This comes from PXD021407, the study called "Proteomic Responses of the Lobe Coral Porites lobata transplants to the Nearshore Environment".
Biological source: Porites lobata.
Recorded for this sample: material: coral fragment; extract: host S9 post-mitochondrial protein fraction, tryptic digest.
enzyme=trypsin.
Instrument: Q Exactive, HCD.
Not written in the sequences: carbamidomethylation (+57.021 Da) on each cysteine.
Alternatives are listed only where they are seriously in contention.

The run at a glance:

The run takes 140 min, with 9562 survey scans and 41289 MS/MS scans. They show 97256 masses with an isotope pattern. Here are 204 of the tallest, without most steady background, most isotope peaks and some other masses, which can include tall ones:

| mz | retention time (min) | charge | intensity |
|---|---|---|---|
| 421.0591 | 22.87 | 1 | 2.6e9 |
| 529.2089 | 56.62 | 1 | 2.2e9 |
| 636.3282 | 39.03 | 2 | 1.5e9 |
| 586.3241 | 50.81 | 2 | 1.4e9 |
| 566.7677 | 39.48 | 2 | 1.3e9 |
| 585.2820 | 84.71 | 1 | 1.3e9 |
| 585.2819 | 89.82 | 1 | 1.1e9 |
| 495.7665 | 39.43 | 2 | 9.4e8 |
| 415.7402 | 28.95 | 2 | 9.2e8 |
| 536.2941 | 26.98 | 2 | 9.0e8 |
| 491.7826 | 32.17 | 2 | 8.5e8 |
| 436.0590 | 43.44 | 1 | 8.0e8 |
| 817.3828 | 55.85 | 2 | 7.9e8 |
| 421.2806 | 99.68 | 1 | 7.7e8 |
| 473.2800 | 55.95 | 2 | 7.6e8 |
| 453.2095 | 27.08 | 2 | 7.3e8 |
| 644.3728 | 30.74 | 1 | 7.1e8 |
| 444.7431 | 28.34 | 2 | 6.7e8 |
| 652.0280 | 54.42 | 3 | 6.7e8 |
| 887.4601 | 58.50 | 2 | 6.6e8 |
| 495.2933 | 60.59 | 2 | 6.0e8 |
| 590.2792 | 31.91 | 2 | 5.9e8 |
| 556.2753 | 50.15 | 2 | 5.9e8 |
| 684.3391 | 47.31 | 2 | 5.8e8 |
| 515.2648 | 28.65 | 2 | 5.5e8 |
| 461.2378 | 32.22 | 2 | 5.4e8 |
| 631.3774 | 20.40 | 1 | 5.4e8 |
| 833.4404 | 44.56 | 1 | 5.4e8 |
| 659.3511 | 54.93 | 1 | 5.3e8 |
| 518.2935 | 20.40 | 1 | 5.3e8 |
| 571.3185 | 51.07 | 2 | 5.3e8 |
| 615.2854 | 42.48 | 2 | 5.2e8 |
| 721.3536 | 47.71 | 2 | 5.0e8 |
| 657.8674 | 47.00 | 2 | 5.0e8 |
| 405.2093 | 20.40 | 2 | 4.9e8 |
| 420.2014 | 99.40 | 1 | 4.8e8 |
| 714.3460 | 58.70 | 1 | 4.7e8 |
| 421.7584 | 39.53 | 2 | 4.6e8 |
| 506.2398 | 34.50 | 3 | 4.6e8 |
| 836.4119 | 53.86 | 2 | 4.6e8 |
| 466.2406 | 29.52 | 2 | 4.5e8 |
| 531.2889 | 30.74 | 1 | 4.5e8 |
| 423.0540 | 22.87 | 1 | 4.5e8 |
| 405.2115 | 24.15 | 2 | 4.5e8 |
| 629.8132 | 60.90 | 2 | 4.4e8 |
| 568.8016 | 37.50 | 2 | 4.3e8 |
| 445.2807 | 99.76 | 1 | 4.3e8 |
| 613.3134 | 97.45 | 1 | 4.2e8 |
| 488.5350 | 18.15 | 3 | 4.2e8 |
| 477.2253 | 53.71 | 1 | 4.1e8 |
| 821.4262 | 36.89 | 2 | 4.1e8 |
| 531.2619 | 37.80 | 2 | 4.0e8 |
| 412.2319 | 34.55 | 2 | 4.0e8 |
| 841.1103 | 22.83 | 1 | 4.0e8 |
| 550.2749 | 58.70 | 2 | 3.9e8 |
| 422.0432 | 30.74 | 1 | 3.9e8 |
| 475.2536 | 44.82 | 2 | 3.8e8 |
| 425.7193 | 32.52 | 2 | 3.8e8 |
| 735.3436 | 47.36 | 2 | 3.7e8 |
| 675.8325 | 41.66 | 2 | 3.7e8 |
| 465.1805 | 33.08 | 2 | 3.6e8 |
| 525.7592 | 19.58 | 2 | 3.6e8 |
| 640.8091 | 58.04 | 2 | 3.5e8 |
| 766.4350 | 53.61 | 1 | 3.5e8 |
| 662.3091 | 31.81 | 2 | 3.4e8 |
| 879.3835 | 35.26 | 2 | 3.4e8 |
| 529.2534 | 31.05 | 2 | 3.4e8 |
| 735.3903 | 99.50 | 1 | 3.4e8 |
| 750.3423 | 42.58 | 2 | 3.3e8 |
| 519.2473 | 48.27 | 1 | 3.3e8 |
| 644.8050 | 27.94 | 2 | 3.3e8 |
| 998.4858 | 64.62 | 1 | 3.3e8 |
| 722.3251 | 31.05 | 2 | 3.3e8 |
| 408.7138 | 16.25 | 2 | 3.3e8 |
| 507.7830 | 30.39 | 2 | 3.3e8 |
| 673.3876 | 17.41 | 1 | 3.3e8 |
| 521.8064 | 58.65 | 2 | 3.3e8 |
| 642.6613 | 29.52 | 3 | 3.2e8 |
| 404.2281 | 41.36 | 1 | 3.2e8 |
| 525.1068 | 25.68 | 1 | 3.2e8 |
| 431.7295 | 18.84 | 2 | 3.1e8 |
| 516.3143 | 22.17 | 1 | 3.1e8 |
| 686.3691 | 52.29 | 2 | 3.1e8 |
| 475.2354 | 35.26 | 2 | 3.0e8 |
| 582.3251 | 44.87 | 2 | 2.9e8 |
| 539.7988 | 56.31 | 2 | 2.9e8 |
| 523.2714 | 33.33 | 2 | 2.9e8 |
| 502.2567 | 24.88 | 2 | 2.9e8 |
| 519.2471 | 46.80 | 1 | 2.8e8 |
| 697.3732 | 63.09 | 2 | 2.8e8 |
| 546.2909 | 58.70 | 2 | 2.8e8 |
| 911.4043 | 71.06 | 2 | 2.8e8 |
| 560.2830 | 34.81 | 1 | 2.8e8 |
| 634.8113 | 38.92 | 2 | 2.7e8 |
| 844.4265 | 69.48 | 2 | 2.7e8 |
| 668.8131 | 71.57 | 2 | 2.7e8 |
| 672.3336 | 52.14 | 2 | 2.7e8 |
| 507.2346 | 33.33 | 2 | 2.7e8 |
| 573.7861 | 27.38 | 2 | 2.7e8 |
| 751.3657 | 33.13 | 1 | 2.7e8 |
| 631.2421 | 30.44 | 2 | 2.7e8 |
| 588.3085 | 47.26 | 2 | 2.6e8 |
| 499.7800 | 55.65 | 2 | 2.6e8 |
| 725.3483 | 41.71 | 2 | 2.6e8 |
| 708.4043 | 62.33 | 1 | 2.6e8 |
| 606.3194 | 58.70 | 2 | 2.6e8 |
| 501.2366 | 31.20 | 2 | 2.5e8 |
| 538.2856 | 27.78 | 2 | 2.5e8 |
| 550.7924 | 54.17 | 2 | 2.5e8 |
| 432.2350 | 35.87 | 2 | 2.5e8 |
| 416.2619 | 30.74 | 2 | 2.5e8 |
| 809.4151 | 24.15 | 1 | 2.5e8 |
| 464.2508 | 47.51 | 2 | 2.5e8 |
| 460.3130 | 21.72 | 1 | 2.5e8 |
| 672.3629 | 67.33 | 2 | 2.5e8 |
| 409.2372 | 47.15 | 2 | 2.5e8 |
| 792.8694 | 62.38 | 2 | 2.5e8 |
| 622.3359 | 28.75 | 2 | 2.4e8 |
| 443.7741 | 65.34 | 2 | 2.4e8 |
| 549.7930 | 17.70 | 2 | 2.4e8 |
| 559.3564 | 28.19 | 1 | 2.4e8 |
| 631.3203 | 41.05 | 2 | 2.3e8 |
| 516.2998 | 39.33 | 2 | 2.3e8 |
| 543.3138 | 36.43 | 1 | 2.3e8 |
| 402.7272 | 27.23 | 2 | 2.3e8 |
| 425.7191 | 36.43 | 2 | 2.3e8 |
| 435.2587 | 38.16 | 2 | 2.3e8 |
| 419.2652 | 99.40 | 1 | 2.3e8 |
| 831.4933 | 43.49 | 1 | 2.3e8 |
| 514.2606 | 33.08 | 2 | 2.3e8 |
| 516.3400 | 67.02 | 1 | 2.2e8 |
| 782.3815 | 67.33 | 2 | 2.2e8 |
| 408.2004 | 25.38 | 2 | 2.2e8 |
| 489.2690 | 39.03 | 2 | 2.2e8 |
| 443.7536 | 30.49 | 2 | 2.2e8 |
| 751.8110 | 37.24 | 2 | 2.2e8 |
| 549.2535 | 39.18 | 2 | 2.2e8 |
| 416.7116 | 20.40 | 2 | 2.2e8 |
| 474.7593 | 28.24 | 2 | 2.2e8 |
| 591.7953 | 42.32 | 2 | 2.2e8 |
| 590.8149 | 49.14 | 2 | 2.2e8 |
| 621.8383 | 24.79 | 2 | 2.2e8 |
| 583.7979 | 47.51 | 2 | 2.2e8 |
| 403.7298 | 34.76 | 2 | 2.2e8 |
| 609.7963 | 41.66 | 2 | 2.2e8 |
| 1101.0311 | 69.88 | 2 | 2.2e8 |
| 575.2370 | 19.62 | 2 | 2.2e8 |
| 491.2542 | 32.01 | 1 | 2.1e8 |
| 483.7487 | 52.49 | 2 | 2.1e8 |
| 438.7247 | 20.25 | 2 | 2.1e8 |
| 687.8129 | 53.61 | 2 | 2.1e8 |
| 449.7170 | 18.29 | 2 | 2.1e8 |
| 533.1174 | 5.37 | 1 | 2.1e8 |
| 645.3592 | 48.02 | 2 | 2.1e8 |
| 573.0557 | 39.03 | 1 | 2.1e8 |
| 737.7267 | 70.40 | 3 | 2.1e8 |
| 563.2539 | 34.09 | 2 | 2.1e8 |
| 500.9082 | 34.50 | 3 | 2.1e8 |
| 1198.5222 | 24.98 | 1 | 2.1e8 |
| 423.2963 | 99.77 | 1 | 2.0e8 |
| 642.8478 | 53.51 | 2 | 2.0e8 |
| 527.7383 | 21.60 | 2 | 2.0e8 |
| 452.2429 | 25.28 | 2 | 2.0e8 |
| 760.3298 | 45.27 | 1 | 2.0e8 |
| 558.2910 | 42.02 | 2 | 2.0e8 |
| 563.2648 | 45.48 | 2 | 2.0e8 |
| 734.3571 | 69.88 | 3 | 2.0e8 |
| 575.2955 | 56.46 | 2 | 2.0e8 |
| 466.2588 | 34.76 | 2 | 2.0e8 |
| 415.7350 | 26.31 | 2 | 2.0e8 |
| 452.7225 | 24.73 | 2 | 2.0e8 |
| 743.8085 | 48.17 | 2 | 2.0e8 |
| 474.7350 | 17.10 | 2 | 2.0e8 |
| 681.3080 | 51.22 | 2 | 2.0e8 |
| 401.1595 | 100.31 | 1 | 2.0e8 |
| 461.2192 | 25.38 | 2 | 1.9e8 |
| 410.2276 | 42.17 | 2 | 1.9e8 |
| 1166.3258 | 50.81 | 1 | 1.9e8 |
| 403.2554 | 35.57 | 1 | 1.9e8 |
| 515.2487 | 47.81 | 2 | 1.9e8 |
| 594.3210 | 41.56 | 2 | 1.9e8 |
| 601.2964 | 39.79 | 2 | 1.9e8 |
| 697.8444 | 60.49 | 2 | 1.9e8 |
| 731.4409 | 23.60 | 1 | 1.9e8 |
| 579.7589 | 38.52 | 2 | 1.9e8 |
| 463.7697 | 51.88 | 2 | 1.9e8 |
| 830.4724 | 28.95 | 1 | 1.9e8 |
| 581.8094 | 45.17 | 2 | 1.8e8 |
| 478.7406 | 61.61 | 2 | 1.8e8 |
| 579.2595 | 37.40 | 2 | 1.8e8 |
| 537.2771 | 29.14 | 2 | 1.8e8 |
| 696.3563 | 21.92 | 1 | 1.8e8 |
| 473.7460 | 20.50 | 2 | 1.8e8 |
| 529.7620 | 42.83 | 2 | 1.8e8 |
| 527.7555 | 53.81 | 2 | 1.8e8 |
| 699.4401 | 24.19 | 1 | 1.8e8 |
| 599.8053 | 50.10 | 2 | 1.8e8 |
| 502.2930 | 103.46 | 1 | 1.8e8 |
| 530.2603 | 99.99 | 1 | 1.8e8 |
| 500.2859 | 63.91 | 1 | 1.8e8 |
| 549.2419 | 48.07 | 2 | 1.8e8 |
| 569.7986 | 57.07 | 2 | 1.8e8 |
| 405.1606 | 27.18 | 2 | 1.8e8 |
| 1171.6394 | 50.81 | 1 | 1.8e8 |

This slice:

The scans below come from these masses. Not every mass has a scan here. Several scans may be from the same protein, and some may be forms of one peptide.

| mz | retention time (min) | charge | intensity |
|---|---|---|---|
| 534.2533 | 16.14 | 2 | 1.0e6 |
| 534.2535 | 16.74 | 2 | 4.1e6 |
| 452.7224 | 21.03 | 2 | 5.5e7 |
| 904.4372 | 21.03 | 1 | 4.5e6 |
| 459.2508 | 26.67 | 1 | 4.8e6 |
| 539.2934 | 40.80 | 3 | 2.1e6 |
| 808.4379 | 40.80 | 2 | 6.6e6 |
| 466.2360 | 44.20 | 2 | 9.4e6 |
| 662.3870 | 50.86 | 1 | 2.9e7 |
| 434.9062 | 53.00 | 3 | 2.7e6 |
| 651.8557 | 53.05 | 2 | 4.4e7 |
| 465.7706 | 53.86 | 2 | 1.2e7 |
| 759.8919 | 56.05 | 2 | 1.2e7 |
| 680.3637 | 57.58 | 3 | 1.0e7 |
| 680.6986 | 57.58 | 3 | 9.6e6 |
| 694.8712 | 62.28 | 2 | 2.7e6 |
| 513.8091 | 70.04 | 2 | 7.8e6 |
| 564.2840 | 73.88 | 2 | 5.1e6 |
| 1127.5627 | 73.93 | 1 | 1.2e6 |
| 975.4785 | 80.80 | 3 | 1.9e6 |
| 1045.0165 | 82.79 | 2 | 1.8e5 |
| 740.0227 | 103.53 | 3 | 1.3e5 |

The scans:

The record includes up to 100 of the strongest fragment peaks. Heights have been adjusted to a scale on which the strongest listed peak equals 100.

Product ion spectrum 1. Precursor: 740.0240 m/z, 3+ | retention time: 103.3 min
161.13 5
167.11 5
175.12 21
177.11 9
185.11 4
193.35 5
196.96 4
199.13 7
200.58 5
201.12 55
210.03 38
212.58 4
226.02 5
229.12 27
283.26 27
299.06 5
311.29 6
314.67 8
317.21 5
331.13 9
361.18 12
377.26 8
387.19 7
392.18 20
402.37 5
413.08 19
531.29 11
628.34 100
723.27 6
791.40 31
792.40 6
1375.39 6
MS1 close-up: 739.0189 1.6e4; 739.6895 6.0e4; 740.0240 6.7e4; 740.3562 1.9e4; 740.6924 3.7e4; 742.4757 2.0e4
Possible peptides: unidentified

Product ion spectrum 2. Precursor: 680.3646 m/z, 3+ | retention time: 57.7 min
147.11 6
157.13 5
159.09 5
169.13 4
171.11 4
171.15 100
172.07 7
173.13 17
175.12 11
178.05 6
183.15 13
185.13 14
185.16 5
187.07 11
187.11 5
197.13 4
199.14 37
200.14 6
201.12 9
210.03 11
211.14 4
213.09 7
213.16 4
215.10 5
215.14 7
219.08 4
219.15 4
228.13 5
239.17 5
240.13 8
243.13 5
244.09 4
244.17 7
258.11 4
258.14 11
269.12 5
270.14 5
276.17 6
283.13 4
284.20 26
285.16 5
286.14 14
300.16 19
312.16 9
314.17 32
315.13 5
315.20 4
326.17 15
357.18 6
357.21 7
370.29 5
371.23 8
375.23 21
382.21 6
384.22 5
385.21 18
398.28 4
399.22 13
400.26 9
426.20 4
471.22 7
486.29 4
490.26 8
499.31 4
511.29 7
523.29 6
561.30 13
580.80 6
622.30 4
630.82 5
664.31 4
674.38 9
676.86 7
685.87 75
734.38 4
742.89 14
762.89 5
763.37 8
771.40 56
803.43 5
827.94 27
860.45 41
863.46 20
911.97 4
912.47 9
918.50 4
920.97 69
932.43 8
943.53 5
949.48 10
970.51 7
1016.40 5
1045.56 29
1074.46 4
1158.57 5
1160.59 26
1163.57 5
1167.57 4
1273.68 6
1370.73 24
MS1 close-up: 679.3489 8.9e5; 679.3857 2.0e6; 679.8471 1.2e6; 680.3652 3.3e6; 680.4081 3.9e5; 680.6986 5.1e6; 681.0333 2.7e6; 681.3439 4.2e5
Possible peptides:
* VVDALGNPIDGKGELADVTR (confidence 0.99)
From: ATP synthase subunit alpha (PLOB_00007049, A0ABN8QLY9)
Annotated peaks:
int AL-CO	157.13
int LG	171.11
a2+	171.15
int GN	172.07
int VT-CO	173.13
y1+	175.12
int PI-CO	183.15
int AL	185.13
int DA	187.07
int VD-CO	187.11
b2+	199.14
int VT	201.12
int PI	211.14
int VD	215.10
int EL-CO	215.14
int EL	243.13
int GNP	269.12
y2+	276.17
int LGN	285.16
int VDA	286.14
int DAL	300.16
b3+	314.17
int PID	326.17
int DALG	357.18
a4+	357.21
y3+	375.23
int LGNP	382.21
b4+	385.21
int VDAL	399.22
y4+	490.26
int PIDGK	511.29
y10++	523.29
y5+	561.30
y11++	580.80
y6+	674.38
y13-H2O++	676.86
y13++	685.87
y14-NH3++	734.38
y14++	742.89
y15-NH3++	762.89
y15++	771.40
y7+	803.43
y16++	827.94
y8+	860.45
y17++	863.46
y18-H2O++	911.97
y18-NH3++	912.47
y18++	920.97
y19++	970.51
y10+	1045.56
y11+	1160.59
y12+	1273.68
y13+	1370.73

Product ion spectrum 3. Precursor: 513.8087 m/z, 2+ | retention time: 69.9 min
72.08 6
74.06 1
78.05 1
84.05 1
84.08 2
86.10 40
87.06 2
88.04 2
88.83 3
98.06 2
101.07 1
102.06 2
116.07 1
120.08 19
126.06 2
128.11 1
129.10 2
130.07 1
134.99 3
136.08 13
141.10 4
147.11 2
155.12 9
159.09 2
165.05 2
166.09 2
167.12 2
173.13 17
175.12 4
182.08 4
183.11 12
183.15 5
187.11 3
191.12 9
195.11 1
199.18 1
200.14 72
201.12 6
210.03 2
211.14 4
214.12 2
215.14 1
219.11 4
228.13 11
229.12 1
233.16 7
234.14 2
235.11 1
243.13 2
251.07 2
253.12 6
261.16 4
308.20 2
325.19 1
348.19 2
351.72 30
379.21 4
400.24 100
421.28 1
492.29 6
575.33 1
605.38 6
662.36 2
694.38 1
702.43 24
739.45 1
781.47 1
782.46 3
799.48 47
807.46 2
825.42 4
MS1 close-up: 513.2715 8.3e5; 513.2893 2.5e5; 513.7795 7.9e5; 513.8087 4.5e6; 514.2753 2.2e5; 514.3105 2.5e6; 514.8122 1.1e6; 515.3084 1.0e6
Possible peptides:
* NIPPLLGFR (confidence 0.95)
From: Uncharacterized protein (PLOB_00043149, A0ABN8PFT1)
Annotated peaks:
imm(L/I)	86.10
a1+	87.06
imm(F)	120.08
int PP-CO	167.12
y1+	175.12
int IP-CO	183.15
int PP	195.11
a2+	200.14
int IP	211.14
b2+	228.13
int IPP	308.20
b3+	325.19
y6++	351.72
y3+	379.21
y7++	400.24
int IPPL	421.28
y4+	492.29
y5+	605.38
y6+	702.43
y7-NH3+	782.46
y7+	799.48

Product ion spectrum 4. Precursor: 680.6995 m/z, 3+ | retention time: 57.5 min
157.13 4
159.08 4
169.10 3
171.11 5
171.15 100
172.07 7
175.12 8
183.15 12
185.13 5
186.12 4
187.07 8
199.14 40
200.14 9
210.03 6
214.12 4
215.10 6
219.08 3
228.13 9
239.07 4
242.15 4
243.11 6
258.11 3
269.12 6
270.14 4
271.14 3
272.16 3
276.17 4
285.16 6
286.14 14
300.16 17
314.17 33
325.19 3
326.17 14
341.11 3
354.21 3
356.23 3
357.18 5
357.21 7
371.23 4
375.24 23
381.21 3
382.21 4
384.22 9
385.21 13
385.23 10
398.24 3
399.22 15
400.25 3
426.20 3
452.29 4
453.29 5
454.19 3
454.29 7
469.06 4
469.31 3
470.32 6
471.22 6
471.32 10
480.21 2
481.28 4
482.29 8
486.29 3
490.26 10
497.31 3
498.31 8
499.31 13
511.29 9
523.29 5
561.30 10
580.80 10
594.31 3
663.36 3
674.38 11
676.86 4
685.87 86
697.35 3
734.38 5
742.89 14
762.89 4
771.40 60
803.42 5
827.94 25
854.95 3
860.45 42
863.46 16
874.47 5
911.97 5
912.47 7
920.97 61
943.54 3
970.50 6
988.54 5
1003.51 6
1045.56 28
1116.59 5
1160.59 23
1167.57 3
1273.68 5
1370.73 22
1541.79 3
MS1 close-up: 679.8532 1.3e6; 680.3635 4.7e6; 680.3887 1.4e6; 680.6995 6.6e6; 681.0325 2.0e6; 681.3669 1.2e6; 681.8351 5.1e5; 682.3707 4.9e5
Possible peptides:
* VVDALGNPIDGKGELADVTR with an M+1 precursor (confidence 0.99)
From: ATP synthase subunit alpha (PLOB_00007049, A0ABN8QLY9)
Annotated peaks:
int AL-CO	157.13
int DA-CO	159.08
int LG	171.11
a2+	171.15
int GN	172.07
y1+	175.12
int AL	185.13
int GK	186.12
int DA	187.07
b2+	199.14
int VD	215.10
int ALG	242.15
int GNP	269.12
y2+	276.17
int LGN	285.16
int VDA	286.14
int DAL	300.16
b3+	314.17
int NPI	325.19
int PID	326.17
int DALG	357.18
a4+	357.21
y3+	375.24
int LGNP	382.21
b4+	385.21
int VDAL	399.22
y4+	490.26
int PIDGK	511.29
y10++	523.29
y5+	561.30
y11++	580.80
y6+	674.38
y13-H2O++	676.86
y13++	685.87
y14-NH3++	734.38
y14++	742.89
y15-NH3++	762.89
y15++	771.40
y7+	803.42
y16++	827.94
y17-NH3++	854.95
y8+	860.45
y17++	863.46
y18-H2O++	911.97
y18-NH3++	912.47
y18++	920.97
y19++	970.50
y9+	988.54
y10+	1045.56
y11+	1160.59
y12+	1273.68
y13+	1370.73
y15+	1541.79

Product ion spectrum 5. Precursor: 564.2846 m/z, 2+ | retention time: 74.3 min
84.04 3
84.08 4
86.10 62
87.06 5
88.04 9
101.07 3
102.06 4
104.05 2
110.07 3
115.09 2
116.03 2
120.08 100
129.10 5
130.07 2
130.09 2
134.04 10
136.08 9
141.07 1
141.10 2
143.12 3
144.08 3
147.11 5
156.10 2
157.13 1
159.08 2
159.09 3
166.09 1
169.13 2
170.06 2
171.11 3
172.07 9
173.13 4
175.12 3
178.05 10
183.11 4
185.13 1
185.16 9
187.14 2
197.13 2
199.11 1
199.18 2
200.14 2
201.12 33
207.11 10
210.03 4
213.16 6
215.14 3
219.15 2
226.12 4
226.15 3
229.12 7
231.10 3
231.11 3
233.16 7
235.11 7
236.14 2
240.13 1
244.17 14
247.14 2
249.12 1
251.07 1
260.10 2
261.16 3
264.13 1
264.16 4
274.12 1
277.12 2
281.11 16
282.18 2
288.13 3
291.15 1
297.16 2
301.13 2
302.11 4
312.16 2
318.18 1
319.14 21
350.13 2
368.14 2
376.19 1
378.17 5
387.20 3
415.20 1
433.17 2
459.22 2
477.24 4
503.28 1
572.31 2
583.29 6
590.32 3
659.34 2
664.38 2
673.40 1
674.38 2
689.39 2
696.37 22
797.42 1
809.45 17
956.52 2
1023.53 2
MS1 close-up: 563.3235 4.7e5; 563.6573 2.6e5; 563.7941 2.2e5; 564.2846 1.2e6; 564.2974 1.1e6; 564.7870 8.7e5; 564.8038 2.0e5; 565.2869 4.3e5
Possible peptides:
* IVTEFVASFD (confidence 0.99)
From: ATP synthase subunit alpha (PLOB_00007049, A0ABN8QLY9)
Annotated peaks:
imm(E-H2O)	84.04
imm(L/I)	86.10
imm(D)	88.04
imm(E)	102.06
y1-H2O+	116.03
imm(F)	120.08
y1+	134.04
a2+	185.16
b2+	213.16
y2+	281.11
int FVA	318.18
y3-H2O+	350.13
y3+	368.14
int EFV	376.19
int TEF	378.17
int VTEF	477.24
b5-H2O+	572.31
b5+	590.32
b6+	689.39

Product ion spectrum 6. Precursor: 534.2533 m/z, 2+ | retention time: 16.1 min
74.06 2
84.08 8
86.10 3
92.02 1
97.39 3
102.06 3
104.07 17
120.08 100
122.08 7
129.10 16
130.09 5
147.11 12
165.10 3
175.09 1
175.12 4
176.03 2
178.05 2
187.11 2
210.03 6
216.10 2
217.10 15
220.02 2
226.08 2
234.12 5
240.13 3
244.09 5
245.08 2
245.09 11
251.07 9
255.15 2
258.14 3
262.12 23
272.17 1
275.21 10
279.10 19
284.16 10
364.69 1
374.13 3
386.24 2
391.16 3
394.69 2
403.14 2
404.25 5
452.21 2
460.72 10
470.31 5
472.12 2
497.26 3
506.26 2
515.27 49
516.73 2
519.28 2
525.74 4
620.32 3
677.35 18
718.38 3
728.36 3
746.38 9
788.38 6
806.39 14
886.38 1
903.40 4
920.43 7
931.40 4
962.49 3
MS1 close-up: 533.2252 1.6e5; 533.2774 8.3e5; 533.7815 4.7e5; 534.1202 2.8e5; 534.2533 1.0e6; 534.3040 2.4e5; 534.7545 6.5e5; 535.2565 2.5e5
Possible peptides:
* FNEGTDEKK (confidence 0.99)
From: ATP synthase subunit alpha (PLOB_00007049, A0ABN8QLY9)
Annotated peaks:
imm(T)	74.06
imm(K-NH3)	84.08
imm(E)	102.06
imm(F)	120.08
y1-H2O+	129.10
y1-NH3+	130.09
y1+	147.11
int NE-CO	216.10
int NE-H2O	226.08
a2+	234.12
int EK-H2O	240.13
int NE	244.09
int DE	245.08
b2-NH3+	245.09
int EK	258.14
b2+	262.12
y2+	275.21
b3-NH3+	374.13
y3-H2O+	386.24
b3+	391.16
y7-H2O++	394.69
int EGTD	403.14
y3+	404.25
y8-NH3++	452.21
y8++	460.72
y4+	519.28
precursor-NH3++	525.74
y5+	620.32
y6+	677.35
y7-H2O+	788.38
y7+	806.39
y8+	920.43

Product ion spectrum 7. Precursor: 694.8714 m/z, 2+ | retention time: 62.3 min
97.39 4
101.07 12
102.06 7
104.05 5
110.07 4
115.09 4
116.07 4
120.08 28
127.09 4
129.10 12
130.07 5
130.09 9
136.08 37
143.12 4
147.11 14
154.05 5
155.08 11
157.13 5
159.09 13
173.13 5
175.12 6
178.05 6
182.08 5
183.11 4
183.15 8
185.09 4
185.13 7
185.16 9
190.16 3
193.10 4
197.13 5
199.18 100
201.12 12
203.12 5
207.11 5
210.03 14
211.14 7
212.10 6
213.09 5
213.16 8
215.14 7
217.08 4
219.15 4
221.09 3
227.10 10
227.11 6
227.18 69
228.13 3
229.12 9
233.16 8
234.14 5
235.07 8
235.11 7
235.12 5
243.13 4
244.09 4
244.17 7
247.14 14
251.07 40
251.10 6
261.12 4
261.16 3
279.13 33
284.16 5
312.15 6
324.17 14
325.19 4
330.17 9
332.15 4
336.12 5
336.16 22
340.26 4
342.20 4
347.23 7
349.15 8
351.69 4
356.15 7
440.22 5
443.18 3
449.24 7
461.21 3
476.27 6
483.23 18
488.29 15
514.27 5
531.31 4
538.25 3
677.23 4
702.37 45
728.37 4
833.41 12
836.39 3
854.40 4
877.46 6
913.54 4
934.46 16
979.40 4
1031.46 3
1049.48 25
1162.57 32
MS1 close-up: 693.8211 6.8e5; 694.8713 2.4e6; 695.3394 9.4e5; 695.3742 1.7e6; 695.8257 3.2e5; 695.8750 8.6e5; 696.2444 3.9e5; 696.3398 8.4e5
Possible peptides:
* LLLDTMPEESIK (confidence 0.99)
From: a variant or close relative of Uncharacterized protein (PLOB_00043149, A0ABN8PFT1)
Annotated peaks:
imm(E)	102.06
imm(M)	104.05
y1-H2O+	129.10
y1-NH3+	130.09
y1+	147.11
a2+	199.18
b2+	227.18
int LDT-H2O	312.15
int LDT	330.17
b3+	340.26
int LLD	342.20
y3+	347.23
y6++	351.69
int PEE	356.15
int PEES	443.18
int LDTM	461.21
y4+	476.27
y6+	702.37
y7+	833.41
y8+	934.46
y9+	1049.48
y10+	1162.57

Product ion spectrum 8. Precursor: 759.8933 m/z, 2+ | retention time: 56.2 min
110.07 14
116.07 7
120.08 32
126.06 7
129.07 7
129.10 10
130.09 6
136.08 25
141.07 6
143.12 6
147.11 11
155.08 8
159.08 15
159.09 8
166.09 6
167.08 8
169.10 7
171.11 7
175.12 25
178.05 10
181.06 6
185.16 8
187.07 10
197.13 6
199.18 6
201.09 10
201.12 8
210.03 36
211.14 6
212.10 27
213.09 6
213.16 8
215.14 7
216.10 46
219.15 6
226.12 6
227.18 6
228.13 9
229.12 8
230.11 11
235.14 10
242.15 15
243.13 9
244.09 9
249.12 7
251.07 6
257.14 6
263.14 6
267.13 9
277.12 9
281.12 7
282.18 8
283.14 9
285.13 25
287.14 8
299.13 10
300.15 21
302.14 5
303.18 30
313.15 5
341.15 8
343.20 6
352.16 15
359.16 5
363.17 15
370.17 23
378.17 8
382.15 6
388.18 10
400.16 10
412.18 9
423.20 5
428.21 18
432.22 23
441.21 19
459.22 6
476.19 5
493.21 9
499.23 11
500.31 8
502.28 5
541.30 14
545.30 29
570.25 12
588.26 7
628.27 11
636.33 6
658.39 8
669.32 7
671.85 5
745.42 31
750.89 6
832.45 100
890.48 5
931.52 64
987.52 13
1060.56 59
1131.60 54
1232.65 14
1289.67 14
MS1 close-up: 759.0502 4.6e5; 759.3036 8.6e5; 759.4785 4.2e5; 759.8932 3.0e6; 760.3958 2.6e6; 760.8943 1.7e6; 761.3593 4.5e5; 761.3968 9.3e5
Possible peptides:
* ASAGTAEVSSILEQR (confidence 0.99)
From: ATP synthase subunit alpha (PLOB_00007049, A0ABN8QLY9)
Annotated peaks:
int AG	129.07
b2-H2O+	141.07
b2+	159.08
y1+	175.12
int IL-CO	199.18
int AE	201.09
int SI	201.12
b3-H2O+	212.10
int LE-CO	215.14
int SAG	216.10
int IL	227.18
int EV	229.12
b3+	230.11
int LE	243.13
b4+	287.14
int AEV	300.15
int TAE	302.14
y2+	303.18
int GTAE	359.16
b5-H2O+	370.17
b5+	388.18
y3+	432.22
b6-H2O+	441.21
b6+	459.22
y4+	545.30
b7-H2O+	570.25
b7+	588.26
y12-H2O++	636.33
y5+	658.39
b8-H2O+	669.32
y13-H2O++	671.85
y6+	745.42
precursor-H2O++	750.89
y7+	832.45
y8+	931.52
y9+	1060.56
y10+	1131.60
y11+	1232.65
y12+	1289.67

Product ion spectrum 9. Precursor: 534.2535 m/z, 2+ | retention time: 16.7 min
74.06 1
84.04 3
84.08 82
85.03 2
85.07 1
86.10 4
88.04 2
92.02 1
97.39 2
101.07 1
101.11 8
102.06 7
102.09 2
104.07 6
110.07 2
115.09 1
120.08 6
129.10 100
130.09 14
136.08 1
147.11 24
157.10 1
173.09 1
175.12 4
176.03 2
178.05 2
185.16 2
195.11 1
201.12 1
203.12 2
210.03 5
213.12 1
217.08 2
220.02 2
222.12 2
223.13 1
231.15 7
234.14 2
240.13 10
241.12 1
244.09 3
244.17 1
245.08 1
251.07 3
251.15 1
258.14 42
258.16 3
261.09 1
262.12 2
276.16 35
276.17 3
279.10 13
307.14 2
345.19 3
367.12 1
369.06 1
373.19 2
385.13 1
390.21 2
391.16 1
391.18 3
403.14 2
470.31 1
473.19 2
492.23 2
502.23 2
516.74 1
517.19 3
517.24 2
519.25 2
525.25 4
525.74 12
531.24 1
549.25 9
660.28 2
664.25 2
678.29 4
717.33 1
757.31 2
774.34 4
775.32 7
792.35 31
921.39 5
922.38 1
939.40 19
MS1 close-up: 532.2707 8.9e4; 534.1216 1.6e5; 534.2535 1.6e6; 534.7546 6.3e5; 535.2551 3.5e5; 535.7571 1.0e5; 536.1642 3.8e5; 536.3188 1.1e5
Possible peptides:
* KFNEGTDEK (confidence 0.99)
From: ATP synthase subunit alpha (PLOB_00007049, A0ABN8QLY9)
Annotated peaks:
imm(T)	74.06
imm(E-H2O)	84.04
imm(K-NH3)	84.08
imm(D)	88.04
a1+	101.11
imm(E)	102.06
imm(F)	120.08
y1-H2O+	129.10
y1-NH3+	130.09
y1+	147.11
int TD	217.08
int NE	244.09
int DE	245.08
y2-H2O+	258.14
b2-H2O+	258.16
int FN	262.12
y2+	276.16
b2+	276.17
b3-NH3+	373.19
b3+	390.21
int FNE	391.16
y3+	391.18
int EGTD	403.14
y4+	492.23
b4-NH3+	502.23
b4+	519.25
precursor-H2O++	525.25
precursor-NH3++	525.74
y5-H2O+	531.24
y5+	549.25
y6-H2O+	660.28
y6+	678.29
b7-H2O+	774.34
b7-NH3+	775.32
b7+	792.35
b8+	921.39
y8-NH3+	922.38
y8+	939.40

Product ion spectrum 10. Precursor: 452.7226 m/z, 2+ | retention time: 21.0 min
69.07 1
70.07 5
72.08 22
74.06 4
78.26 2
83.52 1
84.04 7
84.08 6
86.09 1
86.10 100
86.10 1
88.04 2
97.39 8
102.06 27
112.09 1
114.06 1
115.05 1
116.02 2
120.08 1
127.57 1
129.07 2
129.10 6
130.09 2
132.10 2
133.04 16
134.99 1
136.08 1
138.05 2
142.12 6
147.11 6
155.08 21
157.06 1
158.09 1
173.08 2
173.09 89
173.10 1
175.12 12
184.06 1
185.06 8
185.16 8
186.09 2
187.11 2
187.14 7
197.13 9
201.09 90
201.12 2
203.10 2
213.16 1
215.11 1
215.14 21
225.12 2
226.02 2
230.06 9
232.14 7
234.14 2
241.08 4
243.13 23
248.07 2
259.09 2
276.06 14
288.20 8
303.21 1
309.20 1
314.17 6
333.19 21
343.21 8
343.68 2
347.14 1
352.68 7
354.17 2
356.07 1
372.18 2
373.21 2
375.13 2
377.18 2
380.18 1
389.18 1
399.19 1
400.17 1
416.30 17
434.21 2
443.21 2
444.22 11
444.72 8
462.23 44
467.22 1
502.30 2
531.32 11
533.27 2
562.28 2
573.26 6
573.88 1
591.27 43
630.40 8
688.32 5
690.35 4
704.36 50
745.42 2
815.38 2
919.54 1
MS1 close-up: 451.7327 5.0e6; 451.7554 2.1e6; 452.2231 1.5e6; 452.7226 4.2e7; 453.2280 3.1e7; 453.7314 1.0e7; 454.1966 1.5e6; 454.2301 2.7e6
Possible peptides:
* AELEETGR (confidence 0.99)
From: ATP synthase subunit alpha (PLOB_00007049, A0ABN8QLY9)
Annotated peaks:
imm(T)	74.06
imm(E-H2O)	84.04
imm(L/I)	86.10
imm(E)	102.06
imm(R-NH3)	112.09
y1-NH3+	158.09
a2+	173.09
y1+	175.12
b2+	201.09
y2-NH3+	215.11
int EL-CO	215.14
int EL-H2O	225.12
y2+	232.14
int EE-H2O	241.08
int EL	243.13
int EE	259.09
b3+	314.17
y3+	333.19
y6-H2O++	343.68
y6++	352.68
int ELE-H2O	354.17
int ELE	372.18
b4+	443.21
y4-H2O+	444.22
y4+	462.23
y5-H2O+	573.26
y5+	591.27
y6+	704.36
y7-H2O+	815.38
Likely also present: CDVDIRK (2+, m/z 453.23): y1+ 147.11, b2+ 276.06, y2+ 303.21, b3+ 375.13, y3+ 416.30, y4+ 531.32, y5+ 630.40, y6+ 745.42

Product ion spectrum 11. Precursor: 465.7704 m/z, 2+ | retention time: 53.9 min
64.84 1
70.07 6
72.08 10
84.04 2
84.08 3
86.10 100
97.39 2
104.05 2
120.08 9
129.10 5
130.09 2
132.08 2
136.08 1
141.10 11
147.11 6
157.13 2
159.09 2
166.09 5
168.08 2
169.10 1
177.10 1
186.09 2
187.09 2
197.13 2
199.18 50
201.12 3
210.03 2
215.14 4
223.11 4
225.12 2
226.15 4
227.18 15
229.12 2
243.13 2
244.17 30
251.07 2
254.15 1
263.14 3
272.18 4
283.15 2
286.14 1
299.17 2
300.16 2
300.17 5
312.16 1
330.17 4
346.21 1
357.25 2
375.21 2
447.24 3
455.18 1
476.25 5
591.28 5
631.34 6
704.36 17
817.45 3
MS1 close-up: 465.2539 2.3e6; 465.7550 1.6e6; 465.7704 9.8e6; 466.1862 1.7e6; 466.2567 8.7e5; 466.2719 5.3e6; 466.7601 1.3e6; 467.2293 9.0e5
Possible peptides:
* LLLDTMPK (confidence 0.99)
From: Uncharacterized protein (PLOB_00043149, A0ABN8PFT1)
Annotated peaks:
imm(P)	70.07
imm(K-NH3)	84.08
imm(L/I)	86.10
imm(M)	104.05
y1-H2O+	129.10
y1-NH3+	130.09
y1+	147.11
a2+	199.18
int LD-CO	201.12
y2-H2O+	226.15
b2+	227.18
int LD	229.12
y2+	244.17
int LDT-H2O	312.16
int LDT	330.17
y3+	375.21
y4+	476.25
y5+	591.28
y6+	704.36
y7+	817.45

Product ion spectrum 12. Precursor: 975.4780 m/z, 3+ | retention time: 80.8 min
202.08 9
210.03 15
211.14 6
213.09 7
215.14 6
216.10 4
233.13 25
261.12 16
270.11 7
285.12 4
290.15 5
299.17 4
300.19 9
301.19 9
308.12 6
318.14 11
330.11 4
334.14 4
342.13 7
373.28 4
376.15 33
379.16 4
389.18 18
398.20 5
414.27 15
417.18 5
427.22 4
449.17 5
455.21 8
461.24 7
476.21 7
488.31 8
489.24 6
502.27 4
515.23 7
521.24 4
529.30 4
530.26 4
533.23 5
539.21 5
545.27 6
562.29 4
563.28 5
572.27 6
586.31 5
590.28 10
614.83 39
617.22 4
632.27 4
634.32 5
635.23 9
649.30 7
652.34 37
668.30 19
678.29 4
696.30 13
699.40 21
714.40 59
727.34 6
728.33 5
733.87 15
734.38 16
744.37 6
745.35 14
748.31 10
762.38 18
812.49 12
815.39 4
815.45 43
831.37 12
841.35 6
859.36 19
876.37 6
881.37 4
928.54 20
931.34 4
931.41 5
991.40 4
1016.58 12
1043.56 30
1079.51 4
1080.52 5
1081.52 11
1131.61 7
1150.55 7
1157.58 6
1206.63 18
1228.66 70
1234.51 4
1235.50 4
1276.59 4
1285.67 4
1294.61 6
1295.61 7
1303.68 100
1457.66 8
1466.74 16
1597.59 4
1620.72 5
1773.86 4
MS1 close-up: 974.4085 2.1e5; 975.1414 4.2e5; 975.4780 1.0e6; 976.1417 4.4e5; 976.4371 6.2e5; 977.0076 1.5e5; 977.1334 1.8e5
Possible peptides:
* ITNSFAQPGYASGYYPYDITPEDLIK with an M+1 precursor (confidence 0.99)
From: Uncharacterized protein (PLOB_00043149, A0ABN8PFT1)
Annotated peaks:
int NS	202.08
b2+	215.14
int TN	216.10
int YP-CO	233.13
int YP	261.12
a3+	301.19
int SGY	308.12
int PGY	318.14
int PED	342.13
y3+	373.28
int PYD	376.15
int GYAS	379.16
int PGYA	389.18
b4-H2O+	398.20
int DITP	427.22
int PEDL	455.21
int PGYAS	476.21
y4+	488.31
int PYDI	489.24
int PGYASG	533.23
int YPYD	539.21
b5-H2O+	545.27
b5+	563.28
int PYDIT	590.28
b6+	634.32
y11++	652.34
y6+	714.40
y12++	733.87
y12++ isotope	734.38
b7-H2O+	744.37
b7-NH3+	745.35
b7+	762.38
y7+	815.45
y8+	928.54
y9+	1043.56
b10+	1079.51
b10+ isotope	1080.52
y19++	1081.52
b11+	1150.55
y10+	1206.63
b13-H2O+	1276.59
y11-H2O+	1285.67
b13+	1294.61
b13+ isotope	1295.61
y11+	1303.68
b14+	1457.66
y12+	1466.74
b15+	1620.72
y15+	1773.86

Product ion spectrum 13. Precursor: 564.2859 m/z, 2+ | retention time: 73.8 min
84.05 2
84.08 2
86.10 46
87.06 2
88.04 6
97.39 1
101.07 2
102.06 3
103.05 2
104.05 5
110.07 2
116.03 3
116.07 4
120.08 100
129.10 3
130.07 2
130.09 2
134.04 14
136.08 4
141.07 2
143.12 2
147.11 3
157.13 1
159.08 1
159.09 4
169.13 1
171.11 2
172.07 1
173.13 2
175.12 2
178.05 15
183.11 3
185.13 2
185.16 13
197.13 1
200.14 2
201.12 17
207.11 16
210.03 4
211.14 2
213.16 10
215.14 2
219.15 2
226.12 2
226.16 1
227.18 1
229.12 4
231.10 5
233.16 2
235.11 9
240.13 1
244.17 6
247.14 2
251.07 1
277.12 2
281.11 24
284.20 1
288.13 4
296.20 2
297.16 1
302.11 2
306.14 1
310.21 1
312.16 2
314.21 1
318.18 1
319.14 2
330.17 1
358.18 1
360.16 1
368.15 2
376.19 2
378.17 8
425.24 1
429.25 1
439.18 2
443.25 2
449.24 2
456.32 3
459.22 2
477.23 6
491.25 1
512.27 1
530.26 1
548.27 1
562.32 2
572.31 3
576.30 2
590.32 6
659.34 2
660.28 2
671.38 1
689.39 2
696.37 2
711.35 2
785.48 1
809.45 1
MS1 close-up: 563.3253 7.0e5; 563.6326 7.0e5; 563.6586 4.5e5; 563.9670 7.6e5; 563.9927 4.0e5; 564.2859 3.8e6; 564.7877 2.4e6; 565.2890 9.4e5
Same precursor as scan 5 and at about the same time. The peaks in common include scan 5's b2+, b5+, b6+, y1+, y2+ and y3+.
Possible peptides:
* IVTEFVASFD (confidence 0.99)
From: ATP synthase subunit alpha (PLOB_00007049, A0ABN8QLY9)
Annotated peaks:
imm(E-H2O)	84.05
imm(L/I)	86.10
imm(D)	88.04
imm(E)	102.06
y1-H2O+	116.03
imm(F)	120.08
y1+	134.04
int AS-H2O	141.07
int VA-CO	143.12
int AS	159.08
int VA	171.11
int VT-CO	173.13
int VT-H2O	183.11
a2+	185.16
int VT	201.12
int SF-CO	207.11
b2+	213.16
int FV-CO	219.15
int TE	231.10
int SF	235.11
int FV	247.14
int EF	277.12
y2+	281.11
int ASF-H2O	288.13
b3-H2O+	296.20
int ASF	306.14
int VTE-H2O	312.16
b3+	314.21
int FVA	318.18
int VTE	330.17
int EFV-H2O	358.18
int TEF-H2O	360.16
y3+	368.15
int EFV	376.19
int TEF	378.17
b4-H2O+	425.24
y4+	439.18
b4+	443.25
int VTEF	477.23
a5+	562.32
b5-H2O+	572.31
b5+	590.32
b6-H2O+	671.38
b6+	689.39

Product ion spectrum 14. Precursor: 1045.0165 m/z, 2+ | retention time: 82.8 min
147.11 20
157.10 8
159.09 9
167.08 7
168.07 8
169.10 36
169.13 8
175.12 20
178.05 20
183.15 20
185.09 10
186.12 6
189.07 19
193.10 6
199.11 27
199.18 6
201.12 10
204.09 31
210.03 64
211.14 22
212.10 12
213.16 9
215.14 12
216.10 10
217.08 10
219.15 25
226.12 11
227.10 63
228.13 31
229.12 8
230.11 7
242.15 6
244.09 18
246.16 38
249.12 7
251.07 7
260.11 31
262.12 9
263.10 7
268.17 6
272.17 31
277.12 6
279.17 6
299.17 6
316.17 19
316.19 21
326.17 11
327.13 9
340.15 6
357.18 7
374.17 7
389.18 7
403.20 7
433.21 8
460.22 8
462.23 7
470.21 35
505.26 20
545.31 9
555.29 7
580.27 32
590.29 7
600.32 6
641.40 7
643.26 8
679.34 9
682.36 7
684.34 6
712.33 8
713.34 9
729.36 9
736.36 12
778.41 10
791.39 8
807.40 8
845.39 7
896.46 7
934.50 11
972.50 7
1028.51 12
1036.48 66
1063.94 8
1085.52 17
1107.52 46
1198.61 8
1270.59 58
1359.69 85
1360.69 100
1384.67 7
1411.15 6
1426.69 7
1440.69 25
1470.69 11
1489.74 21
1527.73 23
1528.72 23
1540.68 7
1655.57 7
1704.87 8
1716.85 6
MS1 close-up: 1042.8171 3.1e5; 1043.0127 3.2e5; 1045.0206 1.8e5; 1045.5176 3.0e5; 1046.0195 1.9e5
Possible peptides:
* GMALNLEPDN(+0.98)VGVVVFGNDK (confidence 0.90)
From: ATP synthase subunit alpha (PLOB_00007049, A0ABN8QLY9)
Annotated peaks:
y1+	147.11
b2+	189.07
b3+	260.11
int ALN	299.17
int NLE	357.18
y4+	433.21
b5-NH3+	470.21
y5+	580.27
b6+	600.32
y6+	679.34
b7-NH3+	712.33
b7+	729.36
y14-H2O++	736.36
y7+	778.41
y9+	934.50
y16+	1716.85

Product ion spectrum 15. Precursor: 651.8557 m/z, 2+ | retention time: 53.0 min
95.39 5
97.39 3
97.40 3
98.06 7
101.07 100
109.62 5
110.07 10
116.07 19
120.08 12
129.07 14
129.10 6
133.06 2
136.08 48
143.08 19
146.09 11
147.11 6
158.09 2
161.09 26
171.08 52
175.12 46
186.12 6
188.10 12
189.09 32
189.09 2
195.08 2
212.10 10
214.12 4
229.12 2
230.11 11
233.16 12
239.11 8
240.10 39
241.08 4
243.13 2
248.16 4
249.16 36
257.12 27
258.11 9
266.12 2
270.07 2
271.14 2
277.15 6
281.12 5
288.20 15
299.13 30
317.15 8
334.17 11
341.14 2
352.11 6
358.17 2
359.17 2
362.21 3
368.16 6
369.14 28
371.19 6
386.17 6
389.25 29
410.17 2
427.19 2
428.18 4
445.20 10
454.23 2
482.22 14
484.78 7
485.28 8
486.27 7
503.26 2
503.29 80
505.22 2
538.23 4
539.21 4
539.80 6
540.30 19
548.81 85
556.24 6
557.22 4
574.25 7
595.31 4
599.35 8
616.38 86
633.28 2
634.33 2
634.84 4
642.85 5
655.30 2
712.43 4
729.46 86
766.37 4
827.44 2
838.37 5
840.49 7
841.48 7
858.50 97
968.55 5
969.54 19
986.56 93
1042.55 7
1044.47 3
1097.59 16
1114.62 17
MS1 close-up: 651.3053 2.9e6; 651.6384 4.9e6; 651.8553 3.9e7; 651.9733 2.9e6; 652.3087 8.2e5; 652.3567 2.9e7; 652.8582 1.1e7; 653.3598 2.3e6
Possible peptides:
* STQQELLNTIR (confidence 0.99)
From: ATP synthase subunit alpha (PLOB_00007049, A0ABN8QLY9)
Annotated peaks:
imm(Q)	101.07
y1-NH3+	158.09
a2+	161.09
b2-H2O+	171.08
y1+	175.12
b2+	189.09
int TQ-H2O	212.10
int TQ	230.11
int QE-H2O	240.10
int EL	243.13
int QQ	257.12
int QE	258.11
y2+	288.20
b3-H2O+	299.13
b3+	317.15
int TQQ	358.17
int QQE-H2O	368.16
int QEL	371.19
int QQE	386.17
y3+	389.25
b4-H2O+	427.19
b4-NH3+	428.18
b4+	445.20
y8-H2O++	484.78
y4-H2O+	485.28
y4-NH3+	486.27
y4+	503.29
y9-H2O++	548.81
b5-H2O+	556.24
b5-NH3+	557.22
b5+	574.25
y5-NH3+	599.35
y5+	616.38
precursor-H2O++	642.85
y6-NH3+	712.43
y6+	729.46
y7-H2O+	840.49
y7-NH3+	841.48
y7+	858.50
y8-H2O+	968.55
y8-NH3+	969.54
y8+	986.56
y9-NH3+	1097.59
y9+	1114.62

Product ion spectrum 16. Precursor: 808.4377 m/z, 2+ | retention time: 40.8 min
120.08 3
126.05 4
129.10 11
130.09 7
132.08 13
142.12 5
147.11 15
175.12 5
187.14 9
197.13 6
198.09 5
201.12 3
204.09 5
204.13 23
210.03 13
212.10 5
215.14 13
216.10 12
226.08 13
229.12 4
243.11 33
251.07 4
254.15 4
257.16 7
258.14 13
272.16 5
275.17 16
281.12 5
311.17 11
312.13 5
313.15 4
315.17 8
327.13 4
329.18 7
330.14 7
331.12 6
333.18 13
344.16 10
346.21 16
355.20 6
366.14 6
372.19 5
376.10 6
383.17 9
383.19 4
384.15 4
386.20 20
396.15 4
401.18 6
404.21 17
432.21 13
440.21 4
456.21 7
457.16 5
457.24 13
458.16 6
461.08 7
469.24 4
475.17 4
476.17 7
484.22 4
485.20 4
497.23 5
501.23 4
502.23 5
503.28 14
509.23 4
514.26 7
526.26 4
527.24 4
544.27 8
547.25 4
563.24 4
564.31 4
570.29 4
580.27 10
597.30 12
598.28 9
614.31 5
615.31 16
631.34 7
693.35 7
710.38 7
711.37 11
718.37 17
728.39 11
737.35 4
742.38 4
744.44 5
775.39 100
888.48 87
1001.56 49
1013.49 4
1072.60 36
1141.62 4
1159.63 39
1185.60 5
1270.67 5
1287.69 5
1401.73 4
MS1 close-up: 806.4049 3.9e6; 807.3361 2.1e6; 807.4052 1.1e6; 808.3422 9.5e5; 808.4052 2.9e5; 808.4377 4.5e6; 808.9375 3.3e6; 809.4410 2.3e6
Possible peptides:
* LTNQSAIIGSQVEQK (confidence 0.99)
From: Tropomodulin (PLOB_00046164, A0ABN8PNK4)
Annotated peaks:
y1-H2O+	129.10
y1-NH3+	130.09
y1+	147.11
a2+	187.14
b2-H2O+	197.13
int TN-H2O	198.09
int VE-CO	201.12
b2+	215.14
int TN	216.10
int VE	229.12
int NQ	243.11
int SAI-H2O	254.15
y2-H2O+	257.16
y2-NH3+	258.14
int SAI	272.16
y2+	275.17
b3-H2O+	311.17
int NQS-H2O	312.13
int SQV	315.17
b3+	329.18
int NQS	330.14
int TNQ	344.16
int GSQV	372.19
y3-H2O+	386.20
int NQSA	401.18
y3+	404.21
b4-NH3+	440.21
b4+	457.24
y4+	503.28
b5-H2O+	526.26
b5-NH3+	527.24
b5+	544.27
b6-H2O+	597.30
b6-NH3+	598.28
y5-NH3+	614.31
b6+	615.31
y5+	631.34
b7-H2O+	710.38
b7-NH3+	711.37
y6+	718.37
b7+	728.39
y7+	775.39
y8+	888.48
y9+	1001.56
y10+	1072.60
y11-H2O+	1141.62
y11+	1159.63
y12-NH3+	1270.67
y12+	1287.69
y13+	1401.73

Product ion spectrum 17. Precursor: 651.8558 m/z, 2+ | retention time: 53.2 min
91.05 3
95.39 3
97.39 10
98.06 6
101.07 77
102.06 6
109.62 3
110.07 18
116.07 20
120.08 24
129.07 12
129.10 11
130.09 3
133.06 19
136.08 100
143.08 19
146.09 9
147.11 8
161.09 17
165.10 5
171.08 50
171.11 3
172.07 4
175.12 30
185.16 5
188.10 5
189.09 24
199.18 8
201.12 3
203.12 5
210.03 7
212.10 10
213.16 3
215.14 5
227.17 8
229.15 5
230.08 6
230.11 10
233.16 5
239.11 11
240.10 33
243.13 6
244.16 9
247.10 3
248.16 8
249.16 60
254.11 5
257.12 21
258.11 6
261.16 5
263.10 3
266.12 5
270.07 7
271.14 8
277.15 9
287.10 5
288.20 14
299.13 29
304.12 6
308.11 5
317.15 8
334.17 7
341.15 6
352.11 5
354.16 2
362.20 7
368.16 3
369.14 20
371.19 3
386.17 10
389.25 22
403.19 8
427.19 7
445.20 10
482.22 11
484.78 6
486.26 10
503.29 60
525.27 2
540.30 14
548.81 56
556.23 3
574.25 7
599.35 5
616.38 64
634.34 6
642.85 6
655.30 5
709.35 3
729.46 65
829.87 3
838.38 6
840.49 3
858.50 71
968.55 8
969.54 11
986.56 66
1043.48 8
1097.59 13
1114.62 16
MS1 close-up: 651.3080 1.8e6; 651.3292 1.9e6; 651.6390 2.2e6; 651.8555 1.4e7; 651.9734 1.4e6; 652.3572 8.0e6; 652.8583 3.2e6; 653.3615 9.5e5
The same precursor as scan 15 and at about the same time. Recurring here: scan 15's y2+, y3+, y4+, y5+, y6+, y7+, y8+ and y9+.
Possible peptides:
* STQQELLNTIR (confidence 0.99)
From: ATP synthase subunit alpha (PLOB_00007049, A0ABN8QLY9)
Annotated peaks:
imm(Q)	101.07
imm(E)	102.06
a2+	161.09
b2-H2O+	171.08
y1+	175.12
b2+	189.09
int LL-CO	199.18
int TQ-H2O	212.10
int TI	215.14
int LL	227.17
int TQ	230.11
int QE-H2O	240.10
int EL	243.13
int QQ	257.12
int QE	258.11
y2+	288.20
b3-H2O+	299.13
b3+	317.15
int QQE-H2O	368.16
int QEL	371.19
int QQE	386.17
y3+	389.25
b4-H2O+	427.19
b4+	445.20
y8-H2O++	484.78
y4-NH3+	486.26
y4+	503.29
y9-H2O++	548.81
b5-H2O+	556.23
b5+	574.25
y5-NH3+	599.35
y5+	616.38
precursor-H2O++	642.85
y6+	729.46
y7-H2O+	840.49
y7+	858.50
y8-H2O+	968.55
y8-NH3+	969.54
y8+	986.56
y9-NH3+	1097.59
y9+	1114.62
Likely also present: YIFGYHQGGYGPSYNTK (3+, m/z 651.30): y1+ 147.11, y2+ 248.16, b2+ 277.15, y3+ 362.20, y4+ 525.27, y6+ 709.35, y10+ 1043.48

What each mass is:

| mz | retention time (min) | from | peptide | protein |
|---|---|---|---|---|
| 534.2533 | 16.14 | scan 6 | FNEGTDEKK | ATP synthase subunit alpha (A0ABN8QLY9) |
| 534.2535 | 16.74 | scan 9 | KFNEGTDEK | ATP synthase subunit alpha (A0ABN8QLY9) |
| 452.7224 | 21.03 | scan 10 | AELEETGR | ATP synthase subunit alpha (A0ABN8QLY9) |
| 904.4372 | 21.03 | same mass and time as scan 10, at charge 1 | AELEETGR | ATP synthase subunit alpha (A0ABN8QLY9) |
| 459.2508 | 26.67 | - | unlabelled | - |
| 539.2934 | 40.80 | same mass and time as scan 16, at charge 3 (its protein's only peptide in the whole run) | LTNQSAIIGSQVEQK | Tropomodulin (A0ABN8PNK4) (rests on one peptide) |
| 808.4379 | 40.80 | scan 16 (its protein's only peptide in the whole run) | LTNQSAIIGSQVEQK | Tropomodulin (A0ABN8PNK4) (rests on one peptide) |
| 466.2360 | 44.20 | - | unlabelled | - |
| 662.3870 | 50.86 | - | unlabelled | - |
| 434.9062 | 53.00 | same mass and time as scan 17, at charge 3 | STQQELLNTIR | ATP synthase subunit alpha (A0ABN8QLY9) |
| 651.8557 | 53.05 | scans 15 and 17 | STQQELLNTIR | ATP synthase subunit alpha (A0ABN8QLY9) |
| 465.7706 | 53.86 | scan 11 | LLLDTMPK | Uncharacterized protein (A0ABN8PFT1) |
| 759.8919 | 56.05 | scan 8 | ASAGTAEVSSILEQR | ATP synthase subunit alpha (A0ABN8QLY9) |
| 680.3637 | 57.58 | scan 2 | VVDALGNPIDGKGELADVTR | ATP synthase subunit alpha (A0ABN8QLY9) |
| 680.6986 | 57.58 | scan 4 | VVDALGNPIDGKGELADVTR with an M+1 precursor | ATP synthase subunit alpha (A0ABN8QLY9) |
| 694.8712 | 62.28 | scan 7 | LLLDTMPEESIK | a variant or close relative of Uncharacterized protein (A0ABN8PFT1) |
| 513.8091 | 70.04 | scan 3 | NIPPLLGFR | Uncharacterized protein (A0ABN8PFT1) |
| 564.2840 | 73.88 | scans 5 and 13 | IVTEFVASFD | ATP synthase subunit alpha (A0ABN8QLY9) |
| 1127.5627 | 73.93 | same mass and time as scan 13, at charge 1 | IVTEFVASFD | ATP synthase subunit alpha (A0ABN8QLY9) |
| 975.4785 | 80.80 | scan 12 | ITNSFAQPGYASGYYPYDITPEDLIK with an M+1 precursor | Uncharacterized protein (A0ABN8PFT1) |
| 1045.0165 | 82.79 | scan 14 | GMALNLEPDN(+0.98)VGVVVFGNDK | ATP synthase subunit alpha (A0ABN8QLY9) |
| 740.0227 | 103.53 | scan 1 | unlabelled | - |

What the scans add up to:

- Scans 2, 4, 5, 6, 8, 9, 10, 13, 14, 15 and 17: 8 peptides of ATP synthase subunit alpha (PLOB_00007049, A0ABN8QLY9). These scans cover residues 44-58, 66-73, 104-123, 150-169, 231-240, 517-527 and 543-552 of its 552 residues.
- Scans 3, 7, 11 and 12: 4 peptides of Uncharacterized protein (PLOB_00043149, A0ABN8PFT1) or of its close relatives.